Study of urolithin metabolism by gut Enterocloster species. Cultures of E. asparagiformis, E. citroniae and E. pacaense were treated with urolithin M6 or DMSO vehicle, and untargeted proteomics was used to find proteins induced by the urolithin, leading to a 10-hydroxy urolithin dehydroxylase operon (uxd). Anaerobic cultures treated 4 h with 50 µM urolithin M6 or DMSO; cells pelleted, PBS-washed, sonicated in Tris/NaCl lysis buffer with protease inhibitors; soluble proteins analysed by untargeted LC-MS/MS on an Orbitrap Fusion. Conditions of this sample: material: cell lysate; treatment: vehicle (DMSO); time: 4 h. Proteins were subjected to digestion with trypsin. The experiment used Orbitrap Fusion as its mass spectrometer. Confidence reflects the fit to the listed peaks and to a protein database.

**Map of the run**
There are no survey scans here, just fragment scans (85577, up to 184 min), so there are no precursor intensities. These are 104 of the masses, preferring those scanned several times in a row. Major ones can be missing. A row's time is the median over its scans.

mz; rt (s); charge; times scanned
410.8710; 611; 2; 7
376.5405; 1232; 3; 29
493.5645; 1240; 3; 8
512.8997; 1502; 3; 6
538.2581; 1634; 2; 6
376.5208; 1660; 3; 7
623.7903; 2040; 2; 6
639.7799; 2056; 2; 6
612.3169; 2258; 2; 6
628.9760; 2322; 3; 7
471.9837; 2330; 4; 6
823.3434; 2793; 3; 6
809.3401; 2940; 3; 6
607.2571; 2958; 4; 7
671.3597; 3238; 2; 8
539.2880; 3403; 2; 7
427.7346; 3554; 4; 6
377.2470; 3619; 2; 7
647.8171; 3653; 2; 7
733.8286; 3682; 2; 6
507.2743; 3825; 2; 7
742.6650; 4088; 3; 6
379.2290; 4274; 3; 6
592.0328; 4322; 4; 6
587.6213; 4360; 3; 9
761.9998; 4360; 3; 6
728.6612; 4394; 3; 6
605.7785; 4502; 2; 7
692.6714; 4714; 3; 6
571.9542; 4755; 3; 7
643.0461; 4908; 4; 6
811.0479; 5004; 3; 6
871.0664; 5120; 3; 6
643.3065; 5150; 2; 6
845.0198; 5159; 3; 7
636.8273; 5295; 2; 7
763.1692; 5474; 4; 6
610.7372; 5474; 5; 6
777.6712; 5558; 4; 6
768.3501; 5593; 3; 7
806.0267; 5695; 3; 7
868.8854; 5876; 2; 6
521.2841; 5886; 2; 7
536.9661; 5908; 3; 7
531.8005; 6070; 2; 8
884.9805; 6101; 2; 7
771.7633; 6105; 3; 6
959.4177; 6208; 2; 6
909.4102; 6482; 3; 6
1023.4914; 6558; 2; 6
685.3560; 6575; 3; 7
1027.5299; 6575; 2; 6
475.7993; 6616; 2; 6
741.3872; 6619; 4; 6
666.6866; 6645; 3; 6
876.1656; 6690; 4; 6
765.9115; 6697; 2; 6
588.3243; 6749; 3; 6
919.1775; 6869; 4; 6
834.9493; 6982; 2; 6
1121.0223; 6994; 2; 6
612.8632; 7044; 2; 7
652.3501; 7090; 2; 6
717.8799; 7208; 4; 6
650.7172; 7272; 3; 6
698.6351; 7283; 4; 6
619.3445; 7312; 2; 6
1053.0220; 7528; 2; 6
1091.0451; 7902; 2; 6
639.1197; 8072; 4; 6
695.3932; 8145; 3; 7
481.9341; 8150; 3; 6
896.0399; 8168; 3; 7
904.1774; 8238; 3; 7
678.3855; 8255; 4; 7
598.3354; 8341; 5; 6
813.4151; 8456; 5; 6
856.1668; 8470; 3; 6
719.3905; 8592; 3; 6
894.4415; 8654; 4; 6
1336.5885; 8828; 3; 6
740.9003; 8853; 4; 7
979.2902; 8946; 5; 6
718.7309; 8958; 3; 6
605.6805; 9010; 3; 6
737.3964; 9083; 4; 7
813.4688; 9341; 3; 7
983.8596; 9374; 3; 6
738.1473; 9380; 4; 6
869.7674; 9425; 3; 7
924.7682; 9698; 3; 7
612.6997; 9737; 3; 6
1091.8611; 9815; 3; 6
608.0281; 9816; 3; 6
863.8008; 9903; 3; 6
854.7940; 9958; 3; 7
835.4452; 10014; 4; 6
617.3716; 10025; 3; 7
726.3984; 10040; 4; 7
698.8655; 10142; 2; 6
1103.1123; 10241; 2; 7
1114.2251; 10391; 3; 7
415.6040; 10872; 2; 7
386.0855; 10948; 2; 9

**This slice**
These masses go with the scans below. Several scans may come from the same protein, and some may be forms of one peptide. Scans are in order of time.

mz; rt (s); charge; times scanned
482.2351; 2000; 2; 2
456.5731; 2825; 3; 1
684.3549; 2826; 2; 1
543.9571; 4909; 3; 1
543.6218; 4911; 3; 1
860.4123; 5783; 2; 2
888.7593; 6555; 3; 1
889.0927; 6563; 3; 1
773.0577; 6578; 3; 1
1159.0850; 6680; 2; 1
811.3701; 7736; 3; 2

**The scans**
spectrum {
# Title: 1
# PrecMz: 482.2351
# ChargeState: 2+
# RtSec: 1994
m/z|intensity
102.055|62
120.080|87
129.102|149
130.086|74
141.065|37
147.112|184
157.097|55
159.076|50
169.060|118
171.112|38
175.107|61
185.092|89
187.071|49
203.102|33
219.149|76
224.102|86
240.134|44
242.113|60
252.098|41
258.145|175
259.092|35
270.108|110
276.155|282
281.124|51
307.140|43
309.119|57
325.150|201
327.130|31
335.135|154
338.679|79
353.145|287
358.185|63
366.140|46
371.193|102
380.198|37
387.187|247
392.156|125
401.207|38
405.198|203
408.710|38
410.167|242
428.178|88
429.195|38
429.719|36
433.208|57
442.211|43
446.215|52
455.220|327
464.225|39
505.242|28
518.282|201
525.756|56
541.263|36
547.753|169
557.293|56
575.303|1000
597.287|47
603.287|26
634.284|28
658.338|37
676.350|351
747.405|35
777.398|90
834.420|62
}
Likeliest peptide: EGTTGLEEK
Assignment confidence: 0.99
Explained peaks: 147.112 = y1, 276.155 = y2, 405.198 = y3, 518.282 = y4, 575.303 = y5, 676.350 = y6, 338.679 = y6^2+, 777.398 = y7, 834.420 = y8, 187.071 = b2, 129.102 = y1-H2O, 130.086 = y1-NH3, 258.145 = y2-H2O, 387.187 = y3-H2O, 557.293 = y5-H2O, 658.338 = y6-H2O, 380.198 = y7-H2O^2+, 408.710 = y8-H2O^2+, 169.060 = b2-H2O, 270.108 = b3-H2O, 428.178 = b5-H2O, 541.263 = b6-H2O, 102.055 = a1, 159.076 = a2, 171.112 = internal-GL, 175.107 = internal-TT-CO, 185.092 = internal-TT-H2O, 203.102 = internal-TT, 259.092 = internal-EE, 429.195 = internal-GLEE

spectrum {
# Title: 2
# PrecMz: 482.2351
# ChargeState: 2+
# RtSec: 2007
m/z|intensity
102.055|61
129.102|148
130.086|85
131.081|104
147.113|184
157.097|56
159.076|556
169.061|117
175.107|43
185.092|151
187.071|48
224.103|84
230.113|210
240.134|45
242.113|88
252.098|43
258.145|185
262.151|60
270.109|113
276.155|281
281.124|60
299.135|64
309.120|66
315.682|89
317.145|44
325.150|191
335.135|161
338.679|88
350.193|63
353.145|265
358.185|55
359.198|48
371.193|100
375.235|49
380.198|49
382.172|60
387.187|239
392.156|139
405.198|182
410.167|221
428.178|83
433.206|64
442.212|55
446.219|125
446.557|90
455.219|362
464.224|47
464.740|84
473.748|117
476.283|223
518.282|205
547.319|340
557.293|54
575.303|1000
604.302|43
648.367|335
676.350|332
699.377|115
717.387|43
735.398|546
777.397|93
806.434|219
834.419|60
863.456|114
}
The same precursor as scan 1 and at about the same time. Recurring here: that scan's y2, y3, y4, y5, y6, y6^2+, y7 and y8.
Likeliest peptide: EGTTGLEEK
Assignment confidence: 0.99
Explained peaks: 147.113 = y1, 276.155 = y2, 405.198 = y3, 518.282 = y4, 575.303 = y5, 676.350 = y6, 338.679 = y6^2+, 777.397 = y7, 834.419 = y8, 187.071 = b2, 129.102 = y1-H2O, 130.086 = y1-NH3, 258.145 = y2-H2O, 387.187 = y3-H2O, 557.293 = y5-H2O, 380.198 = y7-H2O^2+, 169.061 = b2-H2O, 270.109 = b3-H2O, 428.178 = b5-H2O, 102.055 = a1, 159.076 = a2, 317.145 = internal-GTTG

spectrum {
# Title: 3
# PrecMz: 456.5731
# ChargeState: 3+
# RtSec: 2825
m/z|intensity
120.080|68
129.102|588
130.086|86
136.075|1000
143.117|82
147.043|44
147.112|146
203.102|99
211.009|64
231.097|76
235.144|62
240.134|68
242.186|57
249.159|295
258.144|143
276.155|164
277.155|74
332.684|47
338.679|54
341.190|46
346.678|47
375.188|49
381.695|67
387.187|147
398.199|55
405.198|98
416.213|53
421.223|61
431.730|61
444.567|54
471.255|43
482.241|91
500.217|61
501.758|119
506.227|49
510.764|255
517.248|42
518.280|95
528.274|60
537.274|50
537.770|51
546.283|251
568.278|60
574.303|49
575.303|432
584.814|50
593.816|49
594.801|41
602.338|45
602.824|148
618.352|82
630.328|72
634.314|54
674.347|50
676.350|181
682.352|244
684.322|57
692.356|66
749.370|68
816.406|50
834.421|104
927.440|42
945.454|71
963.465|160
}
Against scan 1, the neutral mass is about 404.24 Da heavier. Shared peaks include scan 1's y1, y2, y3, y4, y5, y6, y6^2+ and y8.
Likeliest peptide: YLKEGTTGLEEK
Assignment confidence: 0.99
Explained peaks: 147.112 = y1, 276.155 = y2, 405.198 = y3, 203.102 = y3^2+, 518.280 = y4, 575.303 = y5, 676.350 = y6, 338.679 = y6^2+, 834.421 = y8, 963.465 = y9, 482.241 = y9^2+, 546.283 = y10^2+, 602.824 = y11^2+, 277.155 = b2, 692.356 = b6, 346.678 = b6^2+, 129.102 = y1-H2O, 130.086 = y1-NH3, 258.144 = y2-H2O, 387.187 = y3-H2O, 816.406 = y8-H2O, 945.454 = y9-H2O, 537.274 = y10-H2O^2+, 593.816 = y11-H2O^2+, 674.347 = b6-H2O, 537.770 = b10-H2O^2+, 249.159 = a2, 242.186 = internal-LK, 416.213 = internal-KEGT, 136.075 = immonium Y

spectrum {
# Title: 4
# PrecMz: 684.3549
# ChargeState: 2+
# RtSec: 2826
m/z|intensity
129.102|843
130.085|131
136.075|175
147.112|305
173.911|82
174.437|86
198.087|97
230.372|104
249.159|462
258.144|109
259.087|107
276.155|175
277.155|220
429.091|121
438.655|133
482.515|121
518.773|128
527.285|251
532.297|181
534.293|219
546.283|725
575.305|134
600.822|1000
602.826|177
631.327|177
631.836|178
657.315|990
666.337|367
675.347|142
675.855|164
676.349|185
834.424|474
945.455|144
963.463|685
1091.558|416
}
Same neutral mass as scan 3, in a different charge state and at about the same time. Recurring here: scan 3's y1, y2, y5, y6, y8, y9, y10^2+ and y11^2+.
Likeliest peptide: YLKEGTTGLEEK
Assignment confidence: 0.99
Explained peaks: 147.112 = y1, 276.155 = y2, 575.305 = y5, 676.349 = y6, 834.424 = y8, 963.463 = y9, 1091.558 = y10, 546.283 = y10^2+, 602.826 = y11^2+, 277.155 = b2, 534.293 = b4, 129.102 = y1-H2O, 130.085 = y1-NH3, 258.144 = y2-H2O, 945.455 = y9-H2O, 249.159 = a2, 675.347 = parent-H2O^2+, 136.075 = immonium Y

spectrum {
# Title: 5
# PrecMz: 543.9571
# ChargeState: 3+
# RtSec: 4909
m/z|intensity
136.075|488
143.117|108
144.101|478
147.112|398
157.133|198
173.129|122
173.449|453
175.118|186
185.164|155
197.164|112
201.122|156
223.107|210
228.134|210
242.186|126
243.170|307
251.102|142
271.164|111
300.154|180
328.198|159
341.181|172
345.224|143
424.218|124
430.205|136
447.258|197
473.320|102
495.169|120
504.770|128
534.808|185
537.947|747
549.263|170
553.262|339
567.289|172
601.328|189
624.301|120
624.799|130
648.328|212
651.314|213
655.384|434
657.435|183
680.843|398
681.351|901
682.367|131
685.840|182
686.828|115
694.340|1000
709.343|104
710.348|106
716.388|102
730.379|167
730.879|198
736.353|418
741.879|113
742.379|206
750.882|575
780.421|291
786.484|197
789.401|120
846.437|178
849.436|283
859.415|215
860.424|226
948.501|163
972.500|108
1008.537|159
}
Likeliest peptide: KLSYEDIVKEYNK as its M+1 isotope
Assignment confidence: 0.99
Explained peaks: 147.112 = y1, 424.218 = y3, 553.262 = y4, 681.351 = y5, 341.181 = y5^2+, 780.421 = y6, 447.258 = y7^2+, 1008.537 = y8, 504.770 = y8^2+, 694.340 = y11^2+, 750.882 = y12^2+, 242.186 = b2, 736.353 = b6, 849.436 = b7, 948.501 = b8, 741.879 = b12^2+, 537.947 = parent-NH3^3+, 173.129 = internal-LS-CO, 201.122 = internal-LS, 223.107 = internal-SY-CO, 251.102 = internal-SY, 495.169 = internal-SYED, 136.075 = immonium Y, 742.379 = b12^2+ M+1

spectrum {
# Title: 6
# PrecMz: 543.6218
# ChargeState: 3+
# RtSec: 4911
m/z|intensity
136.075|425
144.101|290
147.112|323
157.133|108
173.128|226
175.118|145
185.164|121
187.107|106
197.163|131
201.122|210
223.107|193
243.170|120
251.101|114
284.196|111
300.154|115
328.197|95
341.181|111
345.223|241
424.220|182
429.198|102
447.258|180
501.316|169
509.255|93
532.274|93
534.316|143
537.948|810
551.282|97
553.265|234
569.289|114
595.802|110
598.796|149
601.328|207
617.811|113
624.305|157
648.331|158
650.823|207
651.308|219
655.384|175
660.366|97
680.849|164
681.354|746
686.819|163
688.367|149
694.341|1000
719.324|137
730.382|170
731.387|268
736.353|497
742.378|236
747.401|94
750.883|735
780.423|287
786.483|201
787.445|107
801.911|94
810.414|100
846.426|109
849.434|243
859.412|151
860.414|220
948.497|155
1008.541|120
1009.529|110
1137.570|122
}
Likeliest peptide: KLSYEDIVKEYNK
Assignment confidence: 0.99
Explained peaks: 147.112 = y1, 424.220 = y3, 553.265 = y4, 681.354 = y5, 341.181 = y5^2+, 780.423 = y6, 447.258 = y7^2+, 1008.541 = y8, 1137.570 = y9, 569.289 = y9^2+, 650.823 = y10^2+, 694.341 = y11^2+, 750.883 = y12^2+, 736.353 = b6, 849.434 = b7, 948.497 = b8, 742.378 = y12-NH3^2+, 719.324 = b6-NH3, 537.948 = parent-NH3^3+, 173.128 = internal-LS-CO, 201.122 = internal-LS, 223.107 = internal-SY-CO, 251.101 = internal-SY, 136.075 = immonium Y

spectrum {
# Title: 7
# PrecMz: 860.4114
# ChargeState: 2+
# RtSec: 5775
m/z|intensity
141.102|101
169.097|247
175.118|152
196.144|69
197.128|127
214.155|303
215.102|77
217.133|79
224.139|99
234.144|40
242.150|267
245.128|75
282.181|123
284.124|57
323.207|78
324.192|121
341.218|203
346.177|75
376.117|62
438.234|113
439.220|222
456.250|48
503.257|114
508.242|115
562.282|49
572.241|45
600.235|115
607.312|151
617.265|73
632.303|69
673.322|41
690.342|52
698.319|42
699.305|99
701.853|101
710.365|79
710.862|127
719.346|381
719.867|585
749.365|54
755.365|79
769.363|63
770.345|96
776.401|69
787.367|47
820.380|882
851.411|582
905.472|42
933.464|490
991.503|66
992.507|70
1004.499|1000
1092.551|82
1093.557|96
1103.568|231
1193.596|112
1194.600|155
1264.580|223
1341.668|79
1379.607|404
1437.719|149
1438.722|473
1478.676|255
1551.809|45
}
Likeliest peptide: QLVDC[+58.0055]VAITSENVDR
Assignment confidence: 0.90
Explained peaks: 175.118 = y1, 503.257 = y4, 632.303 = y5, 820.380 = y7, 933.464 = y8, 1004.499 = y9, 1103.568 = y10, 1264.580 = y11, 1379.607 = y12, 1478.676 = y13, 242.150 = b2, 341.218 = b3, 456.250 = b4, 617.265 = b5, 787.367 = b7, 224.139 = b2-H2O, 323.207 = b3-H2O, 324.192 = b3-NH3, 438.234 = b4-H2O, 439.220 = b4-NH3, 600.235 = b5-NH3, 698.319 = b6-H2O, 699.305 = b6-NH3, 769.363 = b7-H2O, 770.345 = b7-NH3, 214.155 = a2, 851.411 = parent-H2O^2+, 215.102 = internal-VD, 376.117 = internal-VDC[+58.0055]
Likely interfering peptide: APIPFTTSTLQQEASK, charge 2, m/z 859.95; its peaks: 169.097 = b2, 234.144 = y2, 282.181 = b3, 562.282 = y5, 690.342 = y6, 991.503 = y9, 1092.551 = y10, 1193.596 = y11, 1437.719 = y13

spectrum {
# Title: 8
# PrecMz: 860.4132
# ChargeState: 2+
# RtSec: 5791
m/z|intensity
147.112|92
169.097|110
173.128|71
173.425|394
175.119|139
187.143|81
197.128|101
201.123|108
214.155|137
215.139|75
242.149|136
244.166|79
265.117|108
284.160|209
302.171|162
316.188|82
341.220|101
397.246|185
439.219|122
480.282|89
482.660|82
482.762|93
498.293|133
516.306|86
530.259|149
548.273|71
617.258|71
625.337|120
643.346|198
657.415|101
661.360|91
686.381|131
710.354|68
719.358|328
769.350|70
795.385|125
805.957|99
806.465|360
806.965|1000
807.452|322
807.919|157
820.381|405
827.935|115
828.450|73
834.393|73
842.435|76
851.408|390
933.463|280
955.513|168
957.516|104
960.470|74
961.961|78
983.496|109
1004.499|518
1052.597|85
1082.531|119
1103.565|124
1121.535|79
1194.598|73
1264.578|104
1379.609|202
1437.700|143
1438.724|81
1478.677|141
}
Same precursor as scan 7 and at about the same time. The peaks in common include scan 7's y1, y7, y8, y9, y10, y11, y12 and y13.
Likeliest peptide: QLVDC[+58.0055]VAITSENVDR
Assignment confidence: 0.90
Explained peaks: 175.119 = y1, 820.381 = y7, 933.463 = y8, 1004.499 = y9, 1103.565 = y10, 1264.578 = y11, 1379.609 = y12, 1478.677 = y13, 242.149 = b2, 341.220 = b3, 617.258 = b5, 439.219 = b4-NH3, 769.350 = b7-H2O, 214.155 = a2, 851.408 = parent-H2O^2+, 284.160 = internal-ITS-H2O, 302.171 = internal-ITS

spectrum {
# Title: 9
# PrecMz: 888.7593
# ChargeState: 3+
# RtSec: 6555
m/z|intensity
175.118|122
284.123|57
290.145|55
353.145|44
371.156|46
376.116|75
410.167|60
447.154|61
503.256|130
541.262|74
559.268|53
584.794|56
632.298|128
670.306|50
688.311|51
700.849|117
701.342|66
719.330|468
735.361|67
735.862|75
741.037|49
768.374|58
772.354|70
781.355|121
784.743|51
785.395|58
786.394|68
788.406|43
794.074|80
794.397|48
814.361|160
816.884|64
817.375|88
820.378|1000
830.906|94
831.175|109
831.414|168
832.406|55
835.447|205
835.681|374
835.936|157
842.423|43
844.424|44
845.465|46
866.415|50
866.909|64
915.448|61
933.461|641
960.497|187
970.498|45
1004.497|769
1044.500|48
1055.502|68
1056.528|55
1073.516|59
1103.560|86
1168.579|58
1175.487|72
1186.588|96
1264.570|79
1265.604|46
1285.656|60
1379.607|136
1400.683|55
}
Relative to scan 8, the neutral mass is about 944.44 Da heavier. Recurring here: that scan's y1, y7, y8, y9, y10, y11 and y12. Shifted by that mass: that scan's b2 to 1186.588 (b11 here), b3 to 1285.656 (b12 here).
Likeliest peptide: EGTTGLEEKQLVDC[+58.0055]VAITSENVDR
Assignment confidence: 0.90
Explained peaks: 175.118 = y1, 290.145 = y2, 503.256 = y4, 632.298 = y5, 719.330 = y6, 820.378 = y7, 933.461 = y8, 1004.497 = y9, 1103.560 = y10, 1264.570 = y11, 1379.607 = y12, 559.268 = b6, 688.311 = b7, 1073.516 = b10, 1186.588 = b11, 1285.656 = b12, 1400.683 = b13, 700.849 = b13^2+, 781.355 = b14^2+, 866.415 = b16^2+, 915.448 = y8-H2O, 1044.500 = y18-H2O^2+, 371.156 = b4-H2O, 541.262 = b6-H2O, 670.306 = b7-H2O, 1055.502 = b10-H2O, 1168.579 = b11-H2O, 584.794 = b11-H2O^2+, 772.354 = b14-H2O^2+, 376.116 = internal-VDC[+58.0055], 447.154 = internal-DC[+58.0055]VA, 866.909 = b16^2+ M+1

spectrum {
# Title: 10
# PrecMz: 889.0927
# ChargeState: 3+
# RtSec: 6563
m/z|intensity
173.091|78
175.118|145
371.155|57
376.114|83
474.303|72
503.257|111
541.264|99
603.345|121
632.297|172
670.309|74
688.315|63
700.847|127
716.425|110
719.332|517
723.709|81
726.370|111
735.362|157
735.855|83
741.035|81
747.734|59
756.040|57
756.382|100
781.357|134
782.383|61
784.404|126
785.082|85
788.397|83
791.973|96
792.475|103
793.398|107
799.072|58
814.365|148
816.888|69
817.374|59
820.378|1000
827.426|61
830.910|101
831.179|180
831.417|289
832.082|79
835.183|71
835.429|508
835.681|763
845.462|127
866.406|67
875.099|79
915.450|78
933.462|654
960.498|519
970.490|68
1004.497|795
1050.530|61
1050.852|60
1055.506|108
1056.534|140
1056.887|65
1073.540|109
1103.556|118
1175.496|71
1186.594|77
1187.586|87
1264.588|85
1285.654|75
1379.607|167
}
Likeliest peptide: EGTTGLEEKQLVDC[+58.0055]VAITSENVDR as its M+1 isotope
Assignment confidence: 0.90
Explained peaks: 175.118 = y1, 503.257 = y4, 632.297 = y5, 719.332 = y6, 820.378 = y7, 933.462 = y8, 1004.497 = y9, 1103.556 = y10, 1264.588 = y11, 1379.607 = y12, 688.315 = b7, 1186.594 = b11, 1285.654 = b12, 700.847 = b13^2+, 781.357 = b14^2+, 866.406 = b16^2+, 915.450 = y8-H2O, 371.155 = b4-H2O, 541.264 = b6-H2O, 670.309 = b7-H2O, 1055.506 = b10-H2O, 376.114 = internal-VDC[+58.0055]

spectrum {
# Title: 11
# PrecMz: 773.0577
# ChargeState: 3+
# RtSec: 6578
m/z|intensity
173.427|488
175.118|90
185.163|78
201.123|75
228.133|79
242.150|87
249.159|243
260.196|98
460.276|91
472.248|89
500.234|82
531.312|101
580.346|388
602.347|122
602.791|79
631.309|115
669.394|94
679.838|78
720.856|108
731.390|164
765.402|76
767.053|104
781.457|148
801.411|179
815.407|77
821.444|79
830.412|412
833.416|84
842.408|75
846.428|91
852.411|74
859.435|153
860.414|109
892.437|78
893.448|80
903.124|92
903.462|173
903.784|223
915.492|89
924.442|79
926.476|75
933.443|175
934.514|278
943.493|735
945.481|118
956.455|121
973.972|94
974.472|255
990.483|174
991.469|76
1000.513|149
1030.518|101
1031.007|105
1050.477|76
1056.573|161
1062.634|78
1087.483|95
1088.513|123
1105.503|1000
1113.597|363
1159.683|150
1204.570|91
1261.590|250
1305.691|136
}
Likeliest peptide: AAGLKDIC[+58.0055]IIGVDGSDEAAAEIK
Assignment confidence: 0.90
Explained peaks: 260.196 = y2, 460.276 = y4, 531.312 = y5, 602.347 = y6, 731.390 = y7, 846.428 = y8, 933.443 = y9, 990.483 = y10, 1105.503 = y11, 1204.570 = y12, 602.791 = y12^2+, 1261.590 = y13, 631.309 = y13^2+, 669.394 = b7, 830.412 = b8, 943.493 = b9, 472.248 = b9^2+, 1056.573 = b10, 1113.597 = b11, 1087.483 = y11-H2O, 926.476 = b9-NH3, 956.455 = b20-NH3^2+, 915.492 = a9, 767.053 = parent-H2O^3+, 242.150 = internal-AGL

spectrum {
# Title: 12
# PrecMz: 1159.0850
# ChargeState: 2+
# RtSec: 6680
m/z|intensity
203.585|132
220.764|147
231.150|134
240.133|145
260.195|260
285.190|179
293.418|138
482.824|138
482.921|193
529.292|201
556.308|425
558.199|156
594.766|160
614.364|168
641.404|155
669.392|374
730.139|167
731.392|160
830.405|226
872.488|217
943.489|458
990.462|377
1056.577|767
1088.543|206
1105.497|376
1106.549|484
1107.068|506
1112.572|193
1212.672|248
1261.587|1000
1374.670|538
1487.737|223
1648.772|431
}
Same neutral mass as scan 11, at another charge, but 2 min later. Recurring here: that scan's b8, b9, b10, y2, y7, y10, y11 and y13.
Likeliest peptide: AAGLKDIC[+58.0055]IIGVDGSDEAAAEIK
Assignment confidence: 0.90
Explained peaks: 260.195 = y2, 731.392 = y7, 990.462 = y10, 1105.497 = y11, 1261.587 = y13, 1374.670 = y14, 1648.772 = y16, 556.308 = b6, 669.392 = b7, 830.405 = b8, 943.489 = b9, 1056.577 = b10, 1212.672 = b12

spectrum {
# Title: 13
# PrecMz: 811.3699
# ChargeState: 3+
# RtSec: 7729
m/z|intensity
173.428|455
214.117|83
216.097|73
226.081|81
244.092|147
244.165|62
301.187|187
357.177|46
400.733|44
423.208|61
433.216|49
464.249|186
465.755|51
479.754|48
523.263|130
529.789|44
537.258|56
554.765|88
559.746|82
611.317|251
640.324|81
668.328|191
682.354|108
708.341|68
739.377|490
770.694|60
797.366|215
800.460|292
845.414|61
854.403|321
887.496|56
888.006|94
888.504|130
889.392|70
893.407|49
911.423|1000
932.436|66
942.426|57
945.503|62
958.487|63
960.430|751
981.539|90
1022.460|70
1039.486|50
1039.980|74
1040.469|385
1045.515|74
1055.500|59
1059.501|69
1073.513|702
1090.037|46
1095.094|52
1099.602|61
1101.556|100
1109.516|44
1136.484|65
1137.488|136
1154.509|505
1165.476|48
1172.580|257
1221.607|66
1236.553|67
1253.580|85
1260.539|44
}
Likeliest peptide: unidentified

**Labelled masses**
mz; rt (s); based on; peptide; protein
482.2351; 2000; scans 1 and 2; EGTTGLEEK; D-ribose ABC transporter substrate-binding protein (A0ABV1D021)
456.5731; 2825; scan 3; YLKEGTTGLEEK; D-ribose ABC transporter substrate-binding protein (A0ABV1D021)
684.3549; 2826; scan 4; YLKEGTTGLEEK; D-ribose ABC transporter substrate-binding protein (A0ABV1D021)
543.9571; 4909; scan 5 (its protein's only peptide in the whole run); KLSYEDIVKEYNK as its M+1 isotope; PTS sugar transporter subunit IIB (A0ABV1D3G0) (rests on one peptide)
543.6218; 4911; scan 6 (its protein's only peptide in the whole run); KLSYEDIVKEYNK; PTS sugar transporter subunit IIB (A0ABV1D3G0) (rests on one peptide)
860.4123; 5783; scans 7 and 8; QLVDC[+58.0055]VAITSENVDR; D-ribose ABC transporter substrate-binding protein (A0ABV1D021)
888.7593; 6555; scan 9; EGTTGLEEKQLVDC[+58.0055]VAITSENVDR; D-ribose ABC transporter substrate-binding protein (A0ABV1D021)
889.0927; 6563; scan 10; EGTTGLEEKQLVDC[+58.0055]VAITSENVDR as its M+1 isotope; D-ribose ABC transporter substrate-binding protein (A0ABV1D021)
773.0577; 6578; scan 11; AAGLKDIC[+58.0055]IIGVDGSDEAAAEIK; D-ribose ABC transporter substrate-binding protein (A0ABV1D021)
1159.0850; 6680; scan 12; AAGLKDIC[+58.0055]IIGVDGSDEAAAEIK; D-ribose ABC transporter substrate-binding protein (A0ABV1D021)
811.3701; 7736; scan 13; unknown; -

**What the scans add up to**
- Scans 1, 2, 3, 4, 7, 8, 9, 10, 11 and 12: 5 peptides of D-ribose ABC transporter substrate-binding protein (WMQ36_02005, A0ABV1D021, Enterocloster hominis). These scans cover residues 278-300 and 326-352 of its 360 residues.